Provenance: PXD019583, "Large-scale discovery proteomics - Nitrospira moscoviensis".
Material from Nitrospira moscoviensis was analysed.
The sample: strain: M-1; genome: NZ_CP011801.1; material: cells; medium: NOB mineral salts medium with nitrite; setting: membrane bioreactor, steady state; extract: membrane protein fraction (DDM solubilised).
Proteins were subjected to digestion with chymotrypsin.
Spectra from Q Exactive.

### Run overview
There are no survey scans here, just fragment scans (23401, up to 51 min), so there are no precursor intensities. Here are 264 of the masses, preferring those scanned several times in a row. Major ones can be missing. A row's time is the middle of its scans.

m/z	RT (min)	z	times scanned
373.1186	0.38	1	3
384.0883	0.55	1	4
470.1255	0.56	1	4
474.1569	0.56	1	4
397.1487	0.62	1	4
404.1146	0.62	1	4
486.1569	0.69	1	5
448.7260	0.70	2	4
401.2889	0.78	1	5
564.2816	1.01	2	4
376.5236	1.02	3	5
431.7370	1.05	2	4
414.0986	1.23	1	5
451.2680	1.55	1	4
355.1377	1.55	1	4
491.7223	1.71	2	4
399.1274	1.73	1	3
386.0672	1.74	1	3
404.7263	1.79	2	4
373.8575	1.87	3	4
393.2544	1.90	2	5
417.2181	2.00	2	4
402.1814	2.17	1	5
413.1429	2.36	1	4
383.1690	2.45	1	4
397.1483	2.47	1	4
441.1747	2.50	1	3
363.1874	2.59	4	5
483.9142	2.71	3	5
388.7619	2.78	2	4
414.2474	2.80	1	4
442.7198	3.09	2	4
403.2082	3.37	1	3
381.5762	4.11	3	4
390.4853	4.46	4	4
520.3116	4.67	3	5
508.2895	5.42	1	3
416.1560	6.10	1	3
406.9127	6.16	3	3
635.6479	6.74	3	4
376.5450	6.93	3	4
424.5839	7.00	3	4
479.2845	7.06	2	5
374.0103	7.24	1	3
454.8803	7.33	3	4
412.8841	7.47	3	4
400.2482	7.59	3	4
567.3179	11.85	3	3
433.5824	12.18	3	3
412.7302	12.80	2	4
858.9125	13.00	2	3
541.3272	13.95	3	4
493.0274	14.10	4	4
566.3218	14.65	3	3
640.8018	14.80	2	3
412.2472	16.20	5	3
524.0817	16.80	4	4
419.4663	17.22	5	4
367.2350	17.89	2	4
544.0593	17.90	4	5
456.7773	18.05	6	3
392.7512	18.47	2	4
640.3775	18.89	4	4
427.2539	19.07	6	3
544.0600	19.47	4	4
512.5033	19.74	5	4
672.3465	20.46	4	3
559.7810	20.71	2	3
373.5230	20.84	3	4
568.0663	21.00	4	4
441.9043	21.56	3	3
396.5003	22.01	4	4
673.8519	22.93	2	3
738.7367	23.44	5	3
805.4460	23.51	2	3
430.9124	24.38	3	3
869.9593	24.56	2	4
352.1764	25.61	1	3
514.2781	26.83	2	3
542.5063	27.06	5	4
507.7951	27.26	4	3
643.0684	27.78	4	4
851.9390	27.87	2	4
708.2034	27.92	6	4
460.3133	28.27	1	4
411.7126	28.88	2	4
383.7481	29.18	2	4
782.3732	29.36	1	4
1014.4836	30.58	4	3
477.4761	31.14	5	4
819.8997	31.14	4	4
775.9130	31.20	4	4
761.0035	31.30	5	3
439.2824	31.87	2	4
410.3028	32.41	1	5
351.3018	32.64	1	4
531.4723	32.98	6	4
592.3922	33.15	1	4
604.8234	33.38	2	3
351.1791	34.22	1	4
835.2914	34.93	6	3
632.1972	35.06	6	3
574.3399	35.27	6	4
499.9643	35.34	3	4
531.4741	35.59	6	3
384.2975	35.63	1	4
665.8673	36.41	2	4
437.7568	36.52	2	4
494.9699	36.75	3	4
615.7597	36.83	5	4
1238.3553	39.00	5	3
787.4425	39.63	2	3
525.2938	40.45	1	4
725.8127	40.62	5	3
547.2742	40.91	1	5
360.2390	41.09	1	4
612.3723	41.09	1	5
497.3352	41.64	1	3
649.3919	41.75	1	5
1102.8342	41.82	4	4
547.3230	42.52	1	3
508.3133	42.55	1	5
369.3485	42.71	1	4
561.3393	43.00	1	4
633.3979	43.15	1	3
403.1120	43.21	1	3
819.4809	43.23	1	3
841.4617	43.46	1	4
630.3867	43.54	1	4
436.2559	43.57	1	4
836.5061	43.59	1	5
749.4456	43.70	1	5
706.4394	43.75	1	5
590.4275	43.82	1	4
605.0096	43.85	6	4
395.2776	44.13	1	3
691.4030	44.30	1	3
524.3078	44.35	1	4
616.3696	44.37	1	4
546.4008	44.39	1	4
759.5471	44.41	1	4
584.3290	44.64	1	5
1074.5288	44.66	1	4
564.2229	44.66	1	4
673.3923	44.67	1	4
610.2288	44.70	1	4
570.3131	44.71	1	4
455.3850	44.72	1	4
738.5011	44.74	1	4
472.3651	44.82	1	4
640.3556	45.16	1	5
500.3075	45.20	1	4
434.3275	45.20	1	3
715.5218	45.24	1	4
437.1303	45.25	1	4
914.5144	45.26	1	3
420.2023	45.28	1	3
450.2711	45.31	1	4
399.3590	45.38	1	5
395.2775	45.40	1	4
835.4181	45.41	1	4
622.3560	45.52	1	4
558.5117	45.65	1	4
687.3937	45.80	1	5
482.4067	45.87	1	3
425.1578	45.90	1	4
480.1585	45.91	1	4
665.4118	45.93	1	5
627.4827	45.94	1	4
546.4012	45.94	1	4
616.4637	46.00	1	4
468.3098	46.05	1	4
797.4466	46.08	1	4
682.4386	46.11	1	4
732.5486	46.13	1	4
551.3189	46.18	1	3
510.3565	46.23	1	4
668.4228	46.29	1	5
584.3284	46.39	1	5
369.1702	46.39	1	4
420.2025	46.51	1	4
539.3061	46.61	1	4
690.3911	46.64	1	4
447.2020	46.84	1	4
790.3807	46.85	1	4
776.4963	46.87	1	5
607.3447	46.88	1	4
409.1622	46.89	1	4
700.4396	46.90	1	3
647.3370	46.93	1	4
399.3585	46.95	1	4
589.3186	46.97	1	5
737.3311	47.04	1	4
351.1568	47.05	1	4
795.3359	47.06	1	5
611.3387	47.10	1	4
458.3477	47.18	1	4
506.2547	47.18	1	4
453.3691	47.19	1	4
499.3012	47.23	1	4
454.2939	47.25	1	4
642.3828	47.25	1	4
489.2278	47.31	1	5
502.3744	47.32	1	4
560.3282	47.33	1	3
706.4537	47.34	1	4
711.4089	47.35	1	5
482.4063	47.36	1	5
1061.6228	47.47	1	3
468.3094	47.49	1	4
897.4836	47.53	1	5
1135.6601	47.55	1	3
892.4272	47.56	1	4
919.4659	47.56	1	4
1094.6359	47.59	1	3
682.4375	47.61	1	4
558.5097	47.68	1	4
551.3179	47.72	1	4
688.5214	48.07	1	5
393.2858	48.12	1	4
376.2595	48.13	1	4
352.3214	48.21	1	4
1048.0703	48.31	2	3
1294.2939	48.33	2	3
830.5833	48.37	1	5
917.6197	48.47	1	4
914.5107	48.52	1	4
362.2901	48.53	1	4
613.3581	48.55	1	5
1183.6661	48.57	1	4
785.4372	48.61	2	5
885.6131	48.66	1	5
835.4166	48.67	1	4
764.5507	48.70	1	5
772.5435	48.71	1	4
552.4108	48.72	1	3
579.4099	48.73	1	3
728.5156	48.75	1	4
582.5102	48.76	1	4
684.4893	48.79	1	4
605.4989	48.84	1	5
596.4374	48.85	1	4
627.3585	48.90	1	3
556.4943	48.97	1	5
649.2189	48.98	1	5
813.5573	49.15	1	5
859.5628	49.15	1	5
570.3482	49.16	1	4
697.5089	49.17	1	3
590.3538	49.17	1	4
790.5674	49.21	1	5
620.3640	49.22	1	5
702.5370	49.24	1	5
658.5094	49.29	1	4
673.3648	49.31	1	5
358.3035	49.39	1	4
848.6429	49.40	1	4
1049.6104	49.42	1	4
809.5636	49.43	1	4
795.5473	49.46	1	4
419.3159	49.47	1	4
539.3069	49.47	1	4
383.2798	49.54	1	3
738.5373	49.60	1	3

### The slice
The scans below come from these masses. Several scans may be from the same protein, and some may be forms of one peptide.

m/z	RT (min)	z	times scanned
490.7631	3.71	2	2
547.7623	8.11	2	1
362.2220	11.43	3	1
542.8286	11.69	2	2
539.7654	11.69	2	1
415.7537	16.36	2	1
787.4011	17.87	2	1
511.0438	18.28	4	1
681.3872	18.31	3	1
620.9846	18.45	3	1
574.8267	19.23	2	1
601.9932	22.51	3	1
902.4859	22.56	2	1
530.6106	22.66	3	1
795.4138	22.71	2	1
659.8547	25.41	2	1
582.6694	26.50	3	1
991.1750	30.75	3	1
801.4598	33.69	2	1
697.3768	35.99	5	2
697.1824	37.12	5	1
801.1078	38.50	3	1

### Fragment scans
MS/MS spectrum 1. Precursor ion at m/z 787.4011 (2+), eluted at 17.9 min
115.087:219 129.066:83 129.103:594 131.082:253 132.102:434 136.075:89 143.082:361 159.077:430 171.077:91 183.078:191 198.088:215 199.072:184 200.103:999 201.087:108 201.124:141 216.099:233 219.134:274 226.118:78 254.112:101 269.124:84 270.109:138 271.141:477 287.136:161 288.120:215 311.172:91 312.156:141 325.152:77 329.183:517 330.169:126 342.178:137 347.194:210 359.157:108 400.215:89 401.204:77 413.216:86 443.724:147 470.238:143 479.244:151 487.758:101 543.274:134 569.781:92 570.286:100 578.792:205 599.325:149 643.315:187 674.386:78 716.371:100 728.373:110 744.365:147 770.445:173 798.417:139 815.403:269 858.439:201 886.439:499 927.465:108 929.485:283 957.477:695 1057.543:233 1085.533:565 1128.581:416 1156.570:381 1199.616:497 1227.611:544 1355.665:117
Suggested sequence: SAEAQRTAAAQAAQSL
Confidence: almost certain, 99%
From: Lipoprotein (NITMOv2_3711, A0A0K2GGL1)
Annotated peaks: 200.10 (int. AQ), 957.48 (b10), 1085.53 (b11), 1227.61 (b13), 329.18 (y3-H2O), 886.44 (b9), 1199.62 (a13), 271.14 (int. AAQ), 132.10 (y1), 159.08 (b2), 1128.58 (a12), 1156.57 (b12), 143.08 (int. AA), 929.49 (a10), 219.13 (y2), 815.40 (b8), 131.08 (a2), 216.10 (int. QS), 1057.54 (a11), 115.09 (int. AA-CO), 288.12 (b3), 198.09 (int. QS-H2O), 347.19 (y3), 578.79 (b12²⁺), 858.44 (a9), 183.08 (int. AE-H2O), 643.32 (b6), 287.14 (int. AQS), 479.24 (b10²⁺), 744.37 (b7), 443.72 (b9²⁺), 470.24 (b10-H2O²⁺), 201.12 (y2-H2O), 270.11 (b3-H2O), 342.18 (int. AAAQ), 543.27 (b11²⁺), 330.17 (y3-NH3), 1355.67 (b14), 201.09 (int. AE), 359.16 (b4), 570.29 (b12-H2O²⁺ isotope), 716.37 (a7), 569.78 (b12-H2O²⁺), 269.12 (int. AQS-H2O), 401.20 (y4-NH3)

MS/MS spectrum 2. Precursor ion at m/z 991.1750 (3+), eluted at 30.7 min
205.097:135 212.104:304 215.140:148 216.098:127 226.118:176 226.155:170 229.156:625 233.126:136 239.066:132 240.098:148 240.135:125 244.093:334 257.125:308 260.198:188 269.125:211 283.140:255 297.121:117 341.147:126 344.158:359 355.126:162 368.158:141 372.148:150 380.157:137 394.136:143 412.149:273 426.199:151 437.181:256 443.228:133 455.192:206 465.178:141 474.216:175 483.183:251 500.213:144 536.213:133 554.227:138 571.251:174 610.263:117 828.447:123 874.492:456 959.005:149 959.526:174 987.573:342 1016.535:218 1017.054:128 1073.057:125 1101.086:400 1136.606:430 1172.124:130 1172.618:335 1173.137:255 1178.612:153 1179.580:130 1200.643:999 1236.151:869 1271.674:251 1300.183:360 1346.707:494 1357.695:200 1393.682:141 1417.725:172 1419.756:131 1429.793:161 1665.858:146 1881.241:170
Suggested sequence: ANADGAAGAAGINPRFVAPAGAMLRPNVSAY with an M+1 precursor
Confidence: highly likely, 90%
From: Putative Outer membrane protein TolC (NITMOv2_1475, A0A0K2GBF3)
Annotated peaks: 1200.64 (y24²⁺), 1236.15 (y25²⁺), 1346.71 (y13), 1136.61 (y22²⁺), 1101.09 (y21²⁺), 1300.18 (y27²⁺), 344.16 (a4), 1172.62 (y23²⁺ isotope), 244.09 (int. ADG), 257.13 (b3), 212.10 (int. NP), 412.15 (b5-NH3), 1271.67 (y26²⁺), 483.18 (b6-NH3), 1357.70 (y28²⁺), 226.12 (int. PAG), 571.25 (b7), 1417.73 (y14), 355.13 (b4-NH3), 1178.61 (y11), 372.15 (b4), 959.01 (y18²⁺), 240.10 (b3-NH3), 500.21 (b6), 554.23 (b7-NH3), 1172.12 (y23²⁺), 240.14 (int. APA), 610.26 (b8-H2O)

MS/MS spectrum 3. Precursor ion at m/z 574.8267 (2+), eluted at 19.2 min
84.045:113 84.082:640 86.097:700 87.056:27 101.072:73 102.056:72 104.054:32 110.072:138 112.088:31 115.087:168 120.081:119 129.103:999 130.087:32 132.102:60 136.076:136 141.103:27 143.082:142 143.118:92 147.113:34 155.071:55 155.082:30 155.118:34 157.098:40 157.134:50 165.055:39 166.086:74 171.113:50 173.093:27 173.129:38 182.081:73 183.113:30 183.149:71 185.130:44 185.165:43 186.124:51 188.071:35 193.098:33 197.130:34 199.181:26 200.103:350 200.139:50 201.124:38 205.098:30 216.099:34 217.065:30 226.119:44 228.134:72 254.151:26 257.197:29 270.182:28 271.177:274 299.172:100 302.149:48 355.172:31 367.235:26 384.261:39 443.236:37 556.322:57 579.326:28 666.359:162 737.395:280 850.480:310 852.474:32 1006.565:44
Suggested sequence: AAGVLASQRIY
Confidence: almost certain, 99%
From: Putative Outer membrane protein TolC (NITMOv2_1475, A0A0K2GBF3)
Annotated peaks: 86.10 (imm. L/I), 200.10 (b3), 850.48 (y7), 737.40 (y6), 271.18 (a4), 115.09 (a2), 666.36 (y5), 143.08 (b2), 136.08 (imm. Y), 84.05 (imm. Q-NH3), 299.17 (b4), 182.08 (y1), 101.07 (imm. Q), 228.13 (int. AGV), 1006.57 (y9), 443.24 (int. ASQR), 112.09 (imm. R-NH3), 270.18 (int. GVL), 579.33 (y4)

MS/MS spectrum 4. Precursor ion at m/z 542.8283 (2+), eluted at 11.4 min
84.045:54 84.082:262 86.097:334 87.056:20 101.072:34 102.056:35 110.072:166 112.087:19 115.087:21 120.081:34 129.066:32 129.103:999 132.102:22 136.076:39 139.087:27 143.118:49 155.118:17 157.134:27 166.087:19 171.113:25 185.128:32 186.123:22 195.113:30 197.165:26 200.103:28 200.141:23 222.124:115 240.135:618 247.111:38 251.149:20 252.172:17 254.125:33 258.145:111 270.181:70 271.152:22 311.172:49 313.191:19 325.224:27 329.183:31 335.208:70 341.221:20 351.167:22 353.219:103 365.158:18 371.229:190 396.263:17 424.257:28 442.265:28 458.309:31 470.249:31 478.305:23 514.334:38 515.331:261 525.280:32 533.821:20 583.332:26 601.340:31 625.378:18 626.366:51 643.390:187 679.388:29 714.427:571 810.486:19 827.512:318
Suggested sequence: EKIAQGGRIL
Confidence: almost certain, 99%
From: Lipoprotein (NITMOv2_3711, A0A0K2GGL1)
Annotated peaks: 240.14 (b2-H2O), 714.43 (y7), 86.10 (imm. L/I), 827.51 (y8), 84.08 (imm. K-NH3), 515.33 (y5), 371.23 (b3), 643.39 (y6), 258.15 (b2), 353.22 (b3-H2O), 84.05 (imm. E-H2O), 626.37 (y6-NH3), 102.06 (a1), 101.07 (imm. Q), 185.13 (int. IA), 458.31 (y4), 442.27 (b4), 200.10 (int. AQ), 424.26 (b4-H2O), 157.13 (int. IA-CO), 478.31 (y9²⁺), 271.15 (int. GGR), 132.10 (y1), 533.82 (p-H2O²⁺), 112.09 (imm. R-NH3), 810.49 (y8-NH3)

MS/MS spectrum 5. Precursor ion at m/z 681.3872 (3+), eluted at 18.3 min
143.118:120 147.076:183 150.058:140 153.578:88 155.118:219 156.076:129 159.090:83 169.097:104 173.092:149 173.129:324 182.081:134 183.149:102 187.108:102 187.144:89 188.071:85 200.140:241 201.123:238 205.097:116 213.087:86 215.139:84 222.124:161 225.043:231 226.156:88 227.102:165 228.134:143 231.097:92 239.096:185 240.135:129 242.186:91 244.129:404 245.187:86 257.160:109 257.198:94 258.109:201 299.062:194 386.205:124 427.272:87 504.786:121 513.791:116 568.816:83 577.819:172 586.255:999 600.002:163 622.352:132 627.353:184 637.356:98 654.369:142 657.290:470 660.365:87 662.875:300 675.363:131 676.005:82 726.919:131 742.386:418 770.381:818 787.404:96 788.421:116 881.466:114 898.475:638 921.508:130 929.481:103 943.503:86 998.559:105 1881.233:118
Suggested sequence: RAENDALKKQVAKQESLL with an M+1 precursor
Confidence: almost certain, 99%
From: Lipoprotein (NITMOv2_3711, A0A0K2GGL1)
Annotated peaks: 586.26 (b5), 770.38 (b7), 898.48 (b8), 657.29 (b6), 742.39 (a7), 662.88 (b12²⁺), 627.35 (b11²⁺), 577.82 (b10²⁺), 726.92 (b13²⁺), 386.21 (int. KQE), 504.79 (b9-H2O²⁺), 513.79 (b9²⁺), 998.56 (y9-NH3), 245.19 (y2), 568.82 (b10-H2O²⁺)

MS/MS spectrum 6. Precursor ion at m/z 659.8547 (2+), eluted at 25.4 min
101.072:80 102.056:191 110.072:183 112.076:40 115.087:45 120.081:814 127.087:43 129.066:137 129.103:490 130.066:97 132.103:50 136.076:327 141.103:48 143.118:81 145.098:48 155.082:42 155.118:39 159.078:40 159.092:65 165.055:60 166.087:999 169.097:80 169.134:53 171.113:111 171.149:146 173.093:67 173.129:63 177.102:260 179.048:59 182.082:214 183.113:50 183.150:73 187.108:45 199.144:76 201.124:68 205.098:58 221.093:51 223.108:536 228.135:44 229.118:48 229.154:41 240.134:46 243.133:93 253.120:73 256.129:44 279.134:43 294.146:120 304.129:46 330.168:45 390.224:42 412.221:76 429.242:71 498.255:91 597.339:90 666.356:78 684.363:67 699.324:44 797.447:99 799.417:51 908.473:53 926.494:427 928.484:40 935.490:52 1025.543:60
Suggested sequence: KVSNPASLEVAGF
Confidence: almost certain, 99%
From: Lipoprotein (NITMOv2_3711, A0A0K2GGL1)
Annotated peaks: 166.09 (y1), 120.08 (imm. F), 223.11 (y2), 926.49 (b9), 102.06 (imm. E), 129.07 (int. AG), 294.15 (y3), 171.11 (int. VA), 797.45 (b8), 243.13 (int. LE), 498.26 (int. PASLE), 597.34 (b6), 143.12 (int. VA-CO), 169.10 (int. PA), 101.07 (int. AG-CO), 666.36 (b7-H2O), 412.22 (b4-NH3), 429.24 (b4), 201.12 (int. SL), 684.36 (b7), 173.13 (int. SL-CO), 1025.54 (b10), 205.10 (y2-H2O), 908.47 (b9-H2O), 183.11 (int. SL-H2O), 141.10 (int. PA-CO), 229.12 (int. EV), 330.17 (int. SLE), 187.11 (int. VS), 228.14 (int. VAG), 256.13 (int. PAS), 390.22 (b8-H2O²⁺), 159.08 (int. AS)

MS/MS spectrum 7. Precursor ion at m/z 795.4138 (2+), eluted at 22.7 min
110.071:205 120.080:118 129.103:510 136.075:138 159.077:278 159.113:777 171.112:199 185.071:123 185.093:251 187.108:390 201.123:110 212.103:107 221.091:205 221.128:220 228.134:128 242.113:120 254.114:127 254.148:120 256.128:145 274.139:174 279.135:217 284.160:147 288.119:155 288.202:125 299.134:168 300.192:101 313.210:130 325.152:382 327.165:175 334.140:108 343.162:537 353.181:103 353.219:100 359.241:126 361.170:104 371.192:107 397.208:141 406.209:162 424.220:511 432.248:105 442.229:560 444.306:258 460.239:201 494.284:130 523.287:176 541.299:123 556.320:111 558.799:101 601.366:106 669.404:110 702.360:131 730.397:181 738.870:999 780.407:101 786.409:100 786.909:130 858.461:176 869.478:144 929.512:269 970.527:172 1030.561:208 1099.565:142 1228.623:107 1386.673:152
Suggested sequence: SVSAEETAEIERRL
Confidence: highly likely, 90%
From: Lipoprotein (NITMOv2_3711, A0A0K2GGL1)
Annotated peaks: 159.11 (a2), 187.11 (b2), 444.31 (y3), 327.17 (b4-H2O), 274.14 (b3), 970.53 (y8-NH3), 288.12 (int. SAE), 1386.67 (y12-NH3), 256.13 (b3-H2O), 869.48 (y7-NH3), 1099.57 (y9-NH3), 702.36 (y12²⁺), 786.91 (p-NH3²⁺), 494.28 (y8²⁺), 288.20 (y2), 556.32 (y4-NH3), 669.40 (y5-NH3), 1228.62 (y10-NH3), 558.80 (y9²⁺), 786.41 (p-H2O²⁺)

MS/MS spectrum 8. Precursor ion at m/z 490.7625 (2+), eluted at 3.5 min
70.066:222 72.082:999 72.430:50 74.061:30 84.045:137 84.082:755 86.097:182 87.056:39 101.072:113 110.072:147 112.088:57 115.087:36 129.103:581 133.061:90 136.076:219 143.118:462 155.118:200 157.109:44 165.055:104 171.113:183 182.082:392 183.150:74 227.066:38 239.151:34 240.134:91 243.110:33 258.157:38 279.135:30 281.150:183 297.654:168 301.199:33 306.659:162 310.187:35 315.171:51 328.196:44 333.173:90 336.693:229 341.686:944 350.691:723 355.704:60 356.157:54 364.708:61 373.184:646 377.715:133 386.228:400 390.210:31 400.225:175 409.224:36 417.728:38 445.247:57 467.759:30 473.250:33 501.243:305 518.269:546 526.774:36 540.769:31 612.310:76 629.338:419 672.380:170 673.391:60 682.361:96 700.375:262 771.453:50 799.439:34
Suggested sequence: RTDQKAVY
Confidence: almost certain, 99%
From: Lipoprotein (NITMOv2_3711, A0A0K2GGL1)
Annotated peaks: 72.08 (imm. V), 341.69 (b6-H2O²⁺), 84.08 (imm. K-NH3), 350.69 (b6²⁺), 373.18 (b3), 143.12 (int. AV-CO), 629.34 (b5), 182.08 (y1), 501.24 (b4), 700.38 (b6), 136.08 (imm. Y), 171.11 (int. AV), 281.15 (y2), 400.23 (b7²⁺), 672.38 (a6), 306.66 (b5-NH3²⁺), 84.05 (imm. Q-NH3), 101.07 (imm. Q), 682.36 (b6-H2O), 612.31 (b5-NH3), 112.09 (imm. R-NH3), 356.16 (b3-NH3), 315.17 (b5²⁺), 771.45 (a7), 328.20 (int. QKA), 258.16 (b2), 799.44 (b7), 473.25 (a4), 74.06 (imm. T)

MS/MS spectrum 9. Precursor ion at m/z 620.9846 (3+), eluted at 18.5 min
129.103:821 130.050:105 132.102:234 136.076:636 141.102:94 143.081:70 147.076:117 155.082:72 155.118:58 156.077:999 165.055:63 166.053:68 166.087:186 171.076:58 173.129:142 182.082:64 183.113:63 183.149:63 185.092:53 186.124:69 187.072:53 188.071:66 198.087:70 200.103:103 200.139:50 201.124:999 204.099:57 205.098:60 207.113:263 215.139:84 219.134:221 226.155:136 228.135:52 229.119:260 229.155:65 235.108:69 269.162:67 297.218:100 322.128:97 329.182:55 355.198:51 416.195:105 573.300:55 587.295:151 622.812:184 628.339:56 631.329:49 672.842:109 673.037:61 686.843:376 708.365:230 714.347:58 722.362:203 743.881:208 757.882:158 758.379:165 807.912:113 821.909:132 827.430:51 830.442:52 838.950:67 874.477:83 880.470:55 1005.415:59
Against scan 1, this peptide measures about 287.14 Da heavier. Shared peaks include scan 1's y1 and y2. Moved by the same mass, divided by the ion's charge: scan 1's b9²⁺ to 587.30 (b11²⁺ here), b10²⁺ to 622.81 (b12²⁺ here), b11²⁺ to 686.84 (b13²⁺ here), b12²⁺ to 722.36 (b14²⁺ here).
Suggested sequence: RMSAEAQRTAAAQAAQSL
Confidence: almost certain, 99%
From: Lipoprotein (NITMOv2_3711, A0A0K2GGL1)
Annotated peaks: 201.12 (y2-H2O), 686.84 (b13²⁺), 132.10 (y1), 708.37 (y14²⁺), 219.13 (y2), 743.88 (y15²⁺), 722.36 (b14²⁺), 622.81 (b12²⁺), 758.38 (b15²⁺ isotope), 757.88 (b15²⁺), 587.30 (b11²⁺), 821.91 (b16²⁺), 329.18 (y3-H2O), 830.44 (y9)

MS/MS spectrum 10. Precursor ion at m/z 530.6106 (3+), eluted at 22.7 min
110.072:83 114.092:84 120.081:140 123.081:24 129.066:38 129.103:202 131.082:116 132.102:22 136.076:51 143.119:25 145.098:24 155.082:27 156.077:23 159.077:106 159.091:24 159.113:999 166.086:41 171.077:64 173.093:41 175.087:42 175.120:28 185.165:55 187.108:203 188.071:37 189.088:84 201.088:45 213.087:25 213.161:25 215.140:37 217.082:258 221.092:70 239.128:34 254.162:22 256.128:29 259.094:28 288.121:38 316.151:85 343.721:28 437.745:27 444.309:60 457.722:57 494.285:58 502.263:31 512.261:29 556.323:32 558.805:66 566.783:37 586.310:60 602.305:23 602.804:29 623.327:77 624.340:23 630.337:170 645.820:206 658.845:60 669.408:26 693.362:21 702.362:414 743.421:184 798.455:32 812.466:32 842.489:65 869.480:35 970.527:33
Same neutral mass as scan 7, at another charge and at about the same time. The peaks in common include scan 7's b2, y3, y8²⁺, y9²⁺ and y12²⁺.
Suggested sequence: SVSAEETAEIERRL
Confidence: almost certain, 99%
From: Lipoprotein (NITMOv2_3711, A0A0K2GGL1)
Annotated peaks: 159.11 (a2), 702.36 (y12²⁺), 187.11 (b2), 131.08 (int. SA-CO), 159.08 (int. SA), 114.09 (y1-H2O), 623.33 (y10²⁺), 558.81 (y9²⁺), 444.31 (y3), 658.85 (y11²⁺), 494.29 (y8²⁺), 201.09 (int. AE), 173.09 (int. TA), 288.12 (int. SAE), 869.48 (y7-NH3), 970.53 (y8-NH3), 798.46 (y6-NH3), 556.32 (y4-NH3), 256.13 (b3-H2O), 343.72 (y5²⁺), 259.09 (int. EE), 155.08 (int. TA-H2O), 669.41 (y5-NH3), 145.10 (int. TA-CO), 132.10 (y1), 693.36 (y12-H2O²⁺)

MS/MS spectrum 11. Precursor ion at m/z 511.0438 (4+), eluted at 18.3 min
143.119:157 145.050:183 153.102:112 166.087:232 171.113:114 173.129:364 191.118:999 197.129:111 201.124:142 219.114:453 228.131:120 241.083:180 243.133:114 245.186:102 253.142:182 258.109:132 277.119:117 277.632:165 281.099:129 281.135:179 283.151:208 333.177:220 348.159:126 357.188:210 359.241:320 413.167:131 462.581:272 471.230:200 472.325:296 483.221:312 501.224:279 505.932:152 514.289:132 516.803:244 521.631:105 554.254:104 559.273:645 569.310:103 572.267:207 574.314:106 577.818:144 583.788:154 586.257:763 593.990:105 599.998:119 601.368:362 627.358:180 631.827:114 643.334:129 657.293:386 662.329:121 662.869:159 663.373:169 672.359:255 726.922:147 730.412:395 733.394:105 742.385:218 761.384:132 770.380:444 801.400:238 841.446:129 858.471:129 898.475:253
Suggested sequence: RAENDALKKQVAKQESLL
Confidence: almost certain, 99%
From: Lipoprotein (NITMOv2_3711, A0A0K2GGL1)
Annotated peaks: 586.26 (b5), 770.38 (b7), 657.29 (b6), 898.48 (b8), 742.39 (a7), 357.19 (b3), 471.23 (b4), 627.36 (b11²⁺), 663.37 (b12²⁺ isotope), 662.87 (b12²⁺), 726.92 (b13²⁺), 577.82 (b10²⁺), 569.31 (b10-NH3²⁺), 245.19 (y2)

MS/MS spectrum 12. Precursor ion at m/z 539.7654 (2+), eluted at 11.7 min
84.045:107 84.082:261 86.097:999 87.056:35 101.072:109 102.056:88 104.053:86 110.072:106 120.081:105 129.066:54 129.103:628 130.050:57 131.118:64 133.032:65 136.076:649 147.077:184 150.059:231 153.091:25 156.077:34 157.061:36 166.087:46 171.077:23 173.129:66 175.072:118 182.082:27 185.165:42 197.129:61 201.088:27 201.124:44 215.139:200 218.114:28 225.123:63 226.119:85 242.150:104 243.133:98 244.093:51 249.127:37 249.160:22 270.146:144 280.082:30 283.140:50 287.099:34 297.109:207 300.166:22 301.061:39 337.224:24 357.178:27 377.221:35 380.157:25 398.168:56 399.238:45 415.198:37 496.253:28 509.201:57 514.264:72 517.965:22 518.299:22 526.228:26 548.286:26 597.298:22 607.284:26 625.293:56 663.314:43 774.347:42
Suggested sequence: SSLQDGNKVM
Confidence: almost certain, 98%
From: Lipoprotein (NITMOv2_3711, A0A0K2GGL1)
Annotated peaks: 86.10 (imm. L/I), 84.08 (imm. K-NH3), 150.06 (y1), 147.08 (a2), 270.15 (b3-H2O), 175.07 (b2), 101.07 (imm. Q), 84.05 (imm. Q-NH3), 104.05 (imm. M), 399.24 (int. GNKV), 663.31 (y6), 774.35 (y7-NH3), 415.20 (int. DGNK), 249.13 (y2), 157.06 (b2-H2O), 87.06 (imm. N), 377.22 (y3), 287.10 (int. DGN), 496.25 (y9²⁺), 357.18 (int. LQD), 548.29 (y5), 300.17 (int. GNK)

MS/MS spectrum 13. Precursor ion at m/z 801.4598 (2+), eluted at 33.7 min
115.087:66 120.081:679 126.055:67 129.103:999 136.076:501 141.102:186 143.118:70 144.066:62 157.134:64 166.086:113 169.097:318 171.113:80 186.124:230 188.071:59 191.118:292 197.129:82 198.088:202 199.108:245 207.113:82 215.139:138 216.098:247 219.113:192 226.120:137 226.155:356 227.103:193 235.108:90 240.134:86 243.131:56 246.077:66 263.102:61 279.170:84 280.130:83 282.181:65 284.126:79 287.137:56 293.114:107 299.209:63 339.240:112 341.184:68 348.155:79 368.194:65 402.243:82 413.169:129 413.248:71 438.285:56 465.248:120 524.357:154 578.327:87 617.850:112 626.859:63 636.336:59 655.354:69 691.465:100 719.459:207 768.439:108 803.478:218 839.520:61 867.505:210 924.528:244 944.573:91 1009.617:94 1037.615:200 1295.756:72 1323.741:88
Suggested sequence: VNVRGELVGINTAIF
Confidence: almost certain, 98%
From: Putative periplasmic serine endoprotease DegP-like (NITMOv2_3472, A0A0K2GG75)
Annotated peaks: 120.08 (imm. F), 924.53 (b9), 186.12 (a2), 867.51 (b8), 1037.62 (b10), 166.09 (y1), 617.85 (b12-H2O²⁺), 768.44 (b7), 1009.62 (a10), 1323.74 (b13), 279.17 (y2), 655.35 (b6), 626.86 (b12²⁺), 287.14 (int. NTA)

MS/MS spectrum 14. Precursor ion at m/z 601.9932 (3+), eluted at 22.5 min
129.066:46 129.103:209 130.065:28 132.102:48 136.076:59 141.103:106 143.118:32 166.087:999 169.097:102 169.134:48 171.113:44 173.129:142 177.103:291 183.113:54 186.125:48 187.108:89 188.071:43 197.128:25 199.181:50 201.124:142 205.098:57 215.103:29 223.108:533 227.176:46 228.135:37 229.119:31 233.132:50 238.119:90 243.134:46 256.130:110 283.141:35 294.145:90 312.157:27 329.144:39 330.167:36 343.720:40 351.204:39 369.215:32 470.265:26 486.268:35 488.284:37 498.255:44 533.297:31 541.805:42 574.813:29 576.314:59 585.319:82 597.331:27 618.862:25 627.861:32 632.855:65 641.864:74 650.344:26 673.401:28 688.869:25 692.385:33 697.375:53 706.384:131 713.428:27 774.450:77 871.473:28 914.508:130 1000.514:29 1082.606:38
Against scan 6, the neutral mass is about 485.26 Da heavier. The peaks in common include that scan's y1, y2 and y3. Moved by the same mass: scan 6's b4 to 914.51 (b8 here), b6 to 1082.61 (b10 here).
Suggested sequence: VTERKVSNPASLEVAGF
Confidence: almost certain, 99%
From: Lipoprotein (NITMOv2_3711, A0A0K2GGL1)
Annotated peaks: 166.09 (y1), 223.11 (y2), 173.13 (a2), 201.12 (b2), 706.38 (b13²⁺), 914.51 (b8), 256.13 (int. PAS), 141.10 (int. PA-CO), 169.10 (int. PA), 238.12 (int. PAS-H2O), 294.15 (y3), 187.11 (int. VS), 585.32 (b11²⁺), 641.86 (b12²⁺), 632.86 (b12-H2O²⁺), 576.31 (b11-H2O²⁺), 205.10 (y2-H2O), 183.11 (b2-H2O), 697.38 (b13-H2O²⁺), 243.13 (int. LE), 129.07 (int. AG), 498.26 (int. PASLE), 171.11 (int. VA), 541.81 (b10²⁺), 1082.61 (b10), 228.14 (int. VAG), 330.17 (b3), 283.14 (int. NPA), 486.27 (b4), 143.12 (int. VA-CO), 369.22 (int. PASL), 229.12 (int. EV), 713.43 (b6), 597.33 (b5-NH3), 312.16 (b3-H2O)

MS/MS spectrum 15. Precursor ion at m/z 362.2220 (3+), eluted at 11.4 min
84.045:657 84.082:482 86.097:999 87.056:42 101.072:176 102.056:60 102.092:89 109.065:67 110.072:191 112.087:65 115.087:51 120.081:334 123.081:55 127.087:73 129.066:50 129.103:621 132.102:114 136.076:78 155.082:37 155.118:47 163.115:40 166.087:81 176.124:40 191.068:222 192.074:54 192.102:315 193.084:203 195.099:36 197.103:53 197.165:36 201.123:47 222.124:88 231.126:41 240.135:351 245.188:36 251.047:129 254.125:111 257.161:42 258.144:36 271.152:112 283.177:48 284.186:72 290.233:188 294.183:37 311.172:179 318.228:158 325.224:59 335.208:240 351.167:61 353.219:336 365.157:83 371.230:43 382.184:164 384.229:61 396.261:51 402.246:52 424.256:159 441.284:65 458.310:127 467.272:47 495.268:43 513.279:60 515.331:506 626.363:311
The same neutral mass as scan 4, in a different charge state and at about the same time. The peaks in common include that scan's b2, b3, y1, y4 and y5.
Suggested sequence: EKIAQGGRIL
Confidence: almost certain, 99%
From: Lipoprotein (NITMOv2_3711, A0A0K2GGL1)
Annotated peaks: 86.10 (imm. L/I), 84.05 (imm. E-H2O), 515.33 (y5), 84.08 (imm. K-NH3), 240.14 (b2-H2O), 353.22 (b3-H2O), 626.36 (y6-NH3), 101.07 (imm. Q), 424.26 (b4-H2O), 458.31 (y4), 132.10 (y1), 271.15 (int. GGR), 112.09 (imm. R-NH3), 441.28 (y4-NH3), 102.06 (a1), 371.23 (b3), 245.19 (y2), 258.14 (b2)

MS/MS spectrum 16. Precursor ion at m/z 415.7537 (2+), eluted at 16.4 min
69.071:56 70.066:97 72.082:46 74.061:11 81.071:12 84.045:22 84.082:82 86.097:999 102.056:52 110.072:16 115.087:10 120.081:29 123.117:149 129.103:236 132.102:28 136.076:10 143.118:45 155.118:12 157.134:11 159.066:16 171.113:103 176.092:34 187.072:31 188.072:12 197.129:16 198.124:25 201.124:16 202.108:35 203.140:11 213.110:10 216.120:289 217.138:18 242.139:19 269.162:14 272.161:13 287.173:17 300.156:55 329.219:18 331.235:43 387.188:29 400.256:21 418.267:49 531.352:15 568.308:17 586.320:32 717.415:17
Suggested sequence: IGEISKAL
Confidence: almost certain, 99%
From: Lipoprotein (NITMOv2_3711, A0A0K2GGL1)
Annotated peaks: 86.10 (imm. L/I), 171.11 (b2), 84.08 (imm. K-NH3), 300.16 (b3), 102.06 (imm. E), 418.27 (y4), 143.12 (a2), 331.24 (y3), 187.07 (int. GE), 387.19 (int. GEIS), 132.10 (y1), 84.05 (imm. E-H2O), 400.26 (y4-H2O), 329.22 (int. ISK), 717.42 (y7), 287.17 (int. SKA), 201.12 (y4-NH3²⁺), 531.35 (y5), 269.16 (int. SKA-H2O), 272.16 (a3), 203.14 (y2)

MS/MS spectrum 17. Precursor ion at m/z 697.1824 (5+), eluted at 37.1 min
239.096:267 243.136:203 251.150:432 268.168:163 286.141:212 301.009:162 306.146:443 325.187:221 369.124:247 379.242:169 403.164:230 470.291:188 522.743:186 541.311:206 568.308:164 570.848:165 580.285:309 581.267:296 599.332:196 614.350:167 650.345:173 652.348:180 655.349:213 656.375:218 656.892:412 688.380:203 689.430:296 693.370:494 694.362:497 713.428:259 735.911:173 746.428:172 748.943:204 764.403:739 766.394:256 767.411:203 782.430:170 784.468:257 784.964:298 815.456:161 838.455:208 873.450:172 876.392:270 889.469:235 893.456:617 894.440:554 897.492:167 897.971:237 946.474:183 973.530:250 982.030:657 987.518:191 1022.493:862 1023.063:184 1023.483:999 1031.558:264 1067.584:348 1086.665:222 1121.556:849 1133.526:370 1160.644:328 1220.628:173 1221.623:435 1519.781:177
Suggested sequence: KIEDKGAQADQFPRPLPAVAKVVEEALARNGY with an M+1 precursor
Confidence: highly likely, 90%
From: Lipoprotein (NITMOv2_3711, A0A0K2GGL1)
Annotated peaks: 1022.49 (y9), 1121.56 (y10), 764.40 (y7), 982.03 (b18²⁺), 893.46 (y8), 693.37 (y6), 1221.62 (y11 isotope), 580.29 (y5), 1031.56 (b19²⁺), 897.97 (b16²⁺), 889.47 (b16-NH3²⁺), 1220.63 (y11), 614.35 (b5), 268.17 (int. PAV)

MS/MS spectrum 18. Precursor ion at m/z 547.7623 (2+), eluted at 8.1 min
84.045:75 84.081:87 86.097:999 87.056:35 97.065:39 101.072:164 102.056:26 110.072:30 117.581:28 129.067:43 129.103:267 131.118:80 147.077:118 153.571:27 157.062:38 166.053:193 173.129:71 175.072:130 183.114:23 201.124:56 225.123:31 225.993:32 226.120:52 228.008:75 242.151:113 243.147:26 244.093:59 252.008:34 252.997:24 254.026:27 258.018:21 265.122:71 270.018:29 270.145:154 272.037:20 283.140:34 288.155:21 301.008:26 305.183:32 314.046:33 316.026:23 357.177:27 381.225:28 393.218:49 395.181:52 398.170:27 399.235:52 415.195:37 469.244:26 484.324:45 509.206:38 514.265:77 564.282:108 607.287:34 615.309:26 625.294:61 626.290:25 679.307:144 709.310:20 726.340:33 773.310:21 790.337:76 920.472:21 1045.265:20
Compared with scan 12, the neutral mass is about 15.99 Da heavier. Shared peaks include scan 12's b2. Moved by the same mass: scan 12's y1 to 166.05, y2 to 265.12, y3 to 393.22, y5 to 564.28, y6 to 679.31.
Suggested sequence: SSLQDGNKVM[Oxidation]
Confidence: almost certain, 99%
From: Lipoprotein (NITMOv2_3711, A0A0K2GGL1)
Annotated peaks: 86.10 (imm. L/I), 166.05 (y1), 101.07 (imm. Q), 270.15 (b3-H2O), 679.31 (y6), 175.07 (b2), 147.08 (a2), 242.15 (int. LQ), 564.28 (y5), 84.08 (imm. K-NH3), 790.34 (y7-NH3), 84.05 (imm. Q-NH3), 265.12 (y2), 244.09 (int. QD), 201.12 (y2-CH4SO), 399.24 (int. GNKV), 395.18 (y7-H2O²⁺), 393.22 (y3), 157.06 (b2-H2O), 415.20 (int. DGNK), 87.06 (imm. N), 357.18 (int. LQD), 615.31 (y6-CH4SO), 243.15 (int. NK), 102.06 (y1-CH4SO), 288.16 (b3)

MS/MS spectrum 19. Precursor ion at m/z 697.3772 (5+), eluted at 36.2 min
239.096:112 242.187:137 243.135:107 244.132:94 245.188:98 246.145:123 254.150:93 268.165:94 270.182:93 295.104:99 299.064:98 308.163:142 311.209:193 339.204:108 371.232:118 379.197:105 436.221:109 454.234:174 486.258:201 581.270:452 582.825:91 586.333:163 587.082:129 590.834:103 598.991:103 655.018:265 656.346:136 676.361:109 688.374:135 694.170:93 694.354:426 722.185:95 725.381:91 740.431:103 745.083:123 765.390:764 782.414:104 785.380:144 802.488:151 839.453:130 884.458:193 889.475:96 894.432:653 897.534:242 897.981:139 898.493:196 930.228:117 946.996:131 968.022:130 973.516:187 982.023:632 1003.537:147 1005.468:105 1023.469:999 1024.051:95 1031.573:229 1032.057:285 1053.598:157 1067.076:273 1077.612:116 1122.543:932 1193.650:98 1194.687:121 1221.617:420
Suggested sequence: KIEDKGAQADQFPRPLPAVAKVVEEALARN[Deamidated]GY with an M+1 precursor
Confidence: less likely, 35%
From: Lipoprotein (NITMOv2_3711, A0A0K2GGL1), if the peptide is right
Annotated peaks: 1023.47 (y9), 1122.54 (y10), 765.39 (y7), 894.43 (y8), 982.02 (b18²⁺), 581.27 (y5), 694.35 (y6), 1221.62 (y11), 1067.08 (b20²⁺), 655.02 (b18³⁺), 1031.57 (b19²⁺), 486.26 (b4), 973.52 (b18-NH3²⁺), 897.98 (b16²⁺), 242.19 (b2), 371.23 (b3), 339.20 (int. PAVA), 243.14 (int. IE), 1005.47 (y9-H2O), 598.99 (b16³⁺), 889.48 (b16-NH3²⁺), 268.17 (int. PAV), 244.13 (int. DK), 725.38 (b7-NH3)

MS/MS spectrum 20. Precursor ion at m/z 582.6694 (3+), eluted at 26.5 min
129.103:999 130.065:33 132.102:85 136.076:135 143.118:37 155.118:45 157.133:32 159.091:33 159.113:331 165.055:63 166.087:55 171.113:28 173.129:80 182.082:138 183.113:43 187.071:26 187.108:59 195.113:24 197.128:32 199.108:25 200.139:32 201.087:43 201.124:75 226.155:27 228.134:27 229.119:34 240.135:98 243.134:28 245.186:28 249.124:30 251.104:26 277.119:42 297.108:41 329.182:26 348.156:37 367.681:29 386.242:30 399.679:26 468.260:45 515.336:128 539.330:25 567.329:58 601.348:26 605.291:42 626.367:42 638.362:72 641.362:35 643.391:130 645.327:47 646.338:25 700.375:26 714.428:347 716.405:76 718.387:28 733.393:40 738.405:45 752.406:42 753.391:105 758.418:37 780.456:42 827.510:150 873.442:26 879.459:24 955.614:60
Against scan 15, the neutral mass is about 661.34 Da heavier. The peaks in common include that scan's y1, y2 and y5.
Suggested sequence: SVKAEFEKIAQGGRIL
Confidence: almost certain, 99%
From: Lipoprotein (NITMOv2_3711, A0A0K2GGL1)
Annotated peaks: 714.43 (y7), 159.11 (a2), 827.51 (y8), 643.39 (y6), 515.34 (y5), 132.10 (y1), 716.41 (y13²⁺), 955.61 (y9), 187.11 (b2), 645.33 (b6-NH3), 780.46 (y14²⁺), 626.37 (y6-NH3), 348.16 (int. AEF), 386.24 (b4), 245.19 (y2), 329.18 (int. KAE)

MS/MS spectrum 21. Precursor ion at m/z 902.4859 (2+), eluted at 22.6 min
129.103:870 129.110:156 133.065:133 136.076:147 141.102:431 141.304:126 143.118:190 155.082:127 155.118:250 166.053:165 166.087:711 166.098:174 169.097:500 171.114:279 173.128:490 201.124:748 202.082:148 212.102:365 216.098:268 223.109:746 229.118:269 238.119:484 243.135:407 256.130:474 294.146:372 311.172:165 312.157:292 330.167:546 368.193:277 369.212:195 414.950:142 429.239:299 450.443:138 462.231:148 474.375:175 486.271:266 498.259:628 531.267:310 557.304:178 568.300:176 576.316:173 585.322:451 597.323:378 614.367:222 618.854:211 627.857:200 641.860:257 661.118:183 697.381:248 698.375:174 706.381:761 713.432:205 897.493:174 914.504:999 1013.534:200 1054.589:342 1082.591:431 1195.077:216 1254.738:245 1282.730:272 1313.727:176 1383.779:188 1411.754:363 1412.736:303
The same neutral mass as scan 14, at another charge and at about the same time. Recurring here: that scan's b8, b10, b11²⁺, b12²⁺, b13²⁺, y1, y2 and y3.
Suggested sequence: VTERKVSNPASLEVAGF
Confidence: almost certain, 99%
From: Lipoprotein (NITMOv2_3711, A0A0K2GGL1)
Annotated peaks: 914.50 (b8), 706.38 (b13²⁺), 201.12 (b2), 223.11 (y2), 166.09 (y1), 498.26 (int. PASLE), 330.17 (b3), 169.10 (int. PA), 173.13 (a2), 238.12 (int. PAS-H2O), 256.13 (int. PAS), 585.32 (b11²⁺), 141.10 (int. PA-CO), 1082.59 (b10), 243.14 (int. LE), 597.32 (int. PASLEV), 294.15 (y3), 212.10 (int. NP), 1411.75 (b13), 312.16 (b3-H2O), 171.11 (int. VA), 1282.73 (b12), 229.12 (int. EV), 486.27 (b4), 641.86 (b12²⁺), 697.38 (b13-H2O²⁺), 614.37 (b5), 713.43 (b6), 369.21 (int. PASL), 143.12 (int. VA-CO), 897.49 (b8-NH3), 576.32 (b11-H2O²⁺), 202.08 (int. SN)

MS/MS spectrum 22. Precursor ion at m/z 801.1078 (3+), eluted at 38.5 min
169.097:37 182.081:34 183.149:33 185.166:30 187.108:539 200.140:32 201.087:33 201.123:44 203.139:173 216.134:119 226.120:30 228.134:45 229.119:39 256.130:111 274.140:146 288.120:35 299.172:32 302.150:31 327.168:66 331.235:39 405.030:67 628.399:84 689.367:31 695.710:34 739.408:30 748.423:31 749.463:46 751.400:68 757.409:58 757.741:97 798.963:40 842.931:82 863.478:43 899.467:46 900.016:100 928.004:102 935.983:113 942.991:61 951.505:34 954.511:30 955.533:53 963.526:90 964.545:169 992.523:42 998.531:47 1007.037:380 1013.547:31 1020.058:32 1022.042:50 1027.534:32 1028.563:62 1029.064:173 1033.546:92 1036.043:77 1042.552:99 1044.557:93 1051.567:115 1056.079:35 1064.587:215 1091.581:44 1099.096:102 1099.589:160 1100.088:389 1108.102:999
Against scan 7, this peptide measures about 811.49 Da heavier. The peaks in common include that scan's b2 and b3. Shifted by that mass, divided by the ion's charge: that scan's y9²⁺ to 964.55 (y17²⁺ here), y12²⁺ to 1108.10 (y20²⁺ here).
Suggested sequence: SVSAEETAEIERRLIGEISKAL
Confidence: almost certain, 99%
From: Lipoprotein (NITMOv2_3711, A0A0K2GGL1)
Annotated peaks: 1108.10 (y20²⁺), 187.11 (b2), 1100.09 (b20²⁺), 1064.59 (y19²⁺), 1029.06 (y18²⁺), 203.14 (y2), 964.55 (y17²⁺), 1099.59 (y20-NH3²⁺), 274.14 (b3), 216.13 (int. SK), 935.98 (b17²⁺), 256.13 (b3-H2O), 1099.10 (y20-H2O²⁺), 628.40 (y11²⁺), 1036.04 (b19²⁺), 327.17 (b4-H2O), 955.53 (y17-H2O²⁺), 749.46 (y13²⁺), 201.12 (y4-NH3²⁺), 1091.58 (b20-NH3²⁺), 992.52 (b18²⁺), 331.24 (y3), 169.10 (b2-H2O), 288.12 (int. SAE), 1056.08 (y19-NH3²⁺), 201.09 (int. AE), 200.14 (int. KA), 1027.53 (b19-NH3²⁺), 1020.06 (y18-H2O²⁺)

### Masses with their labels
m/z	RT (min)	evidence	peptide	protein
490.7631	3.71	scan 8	RTDQKAVY	Lipoprotein (A0A0K2GGL1)
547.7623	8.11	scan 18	SSLQDGNKVM[Oxidation]	Lipoprotein (A0A0K2GGL1)
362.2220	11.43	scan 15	EKIAQGGRIL	Lipoprotein (A0A0K2GGL1)
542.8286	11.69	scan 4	EKIAQGGRIL	Lipoprotein (A0A0K2GGL1)
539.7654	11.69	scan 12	SSLQDGNKVM	Lipoprotein (A0A0K2GGL1)
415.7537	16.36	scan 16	IGEISKAL	Lipoprotein (A0A0K2GGL1)
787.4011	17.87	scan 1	SAEAQRTAAAQAAQSL	Lipoprotein (A0A0K2GGL1)
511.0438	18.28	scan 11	RAENDALKKQVAKQESLL	Lipoprotein (A0A0K2GGL1)
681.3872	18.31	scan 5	RAENDALKKQVAKQESLL with an M+1 precursor	Lipoprotein (A0A0K2GGL1)
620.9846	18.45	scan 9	RMSAEAQRTAAAQAAQSL	Lipoprotein (A0A0K2GGL1)
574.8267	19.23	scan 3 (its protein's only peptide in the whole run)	AAGVLASQRIY	Putative Outer membrane protein TolC (A0A0K2GBF3) (rests on one peptide)
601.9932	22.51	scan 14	VTERKVSNPASLEVAGF	Lipoprotein (A0A0K2GGL1)
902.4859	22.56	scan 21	VTERKVSNPASLEVAGF	Lipoprotein (A0A0K2GGL1)
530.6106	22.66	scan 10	SVSAEETAEIERRL	Lipoprotein (A0A0K2GGL1)
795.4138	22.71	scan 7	SVSAEETAEIERRL	Lipoprotein (A0A0K2GGL1)
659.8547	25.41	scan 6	KVSNPASLEVAGF	Lipoprotein (A0A0K2GGL1)
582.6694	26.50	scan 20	SVKAEFEKIAQGGRIL	Lipoprotein (A0A0K2GGL1)
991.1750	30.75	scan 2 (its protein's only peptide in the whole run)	ANADGAAGAAGINPRFVAPAGAMLRPNVSAY with an M+1 precursor	Putative Outer membrane protein TolC (A0A0K2GBF3) (rests on one peptide)
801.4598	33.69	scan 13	VNVRGELVGINTAIF	Putative periplasmic serine endoprotease DegP-like (A0A0K2GG75)
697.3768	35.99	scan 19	KIEDKGAQADQFPRPLPAVAKVVEEALARN[Deamidated]GY with an M+1 precursor (only a guess)	Lipoprotein (A0A0K2GGL1), if the peptide is right
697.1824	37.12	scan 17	KIEDKGAQADQFPRPLPAVAKVVEEALARNGY with an M+1 precursor	Lipoprotein (A0A0K2GGL1)
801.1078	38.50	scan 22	SVSAEETAEIERRLIGEISKAL	Lipoprotein (A0A0K2GGL1)

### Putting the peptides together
- Scans 1, 4, 5, 6, 7, 8, 9, 10, 11, 12, 14, 15, 16, 17, 18, 20, 21 and 22: 13 peptides of Lipoprotein (NITMOv2_3711, A0A0K2GGL1). These scans cover residues 42-69, 110-159, 166-190 and 209-246 of its 252 residues. Scan 19 may belong here too.
- Scans 2 and 3: 2 peptides of Putative Outer membrane protein TolC (NITMOv2_1475, A0A0K2GBF3). These scans cover residues 81-122 of its 453 residues.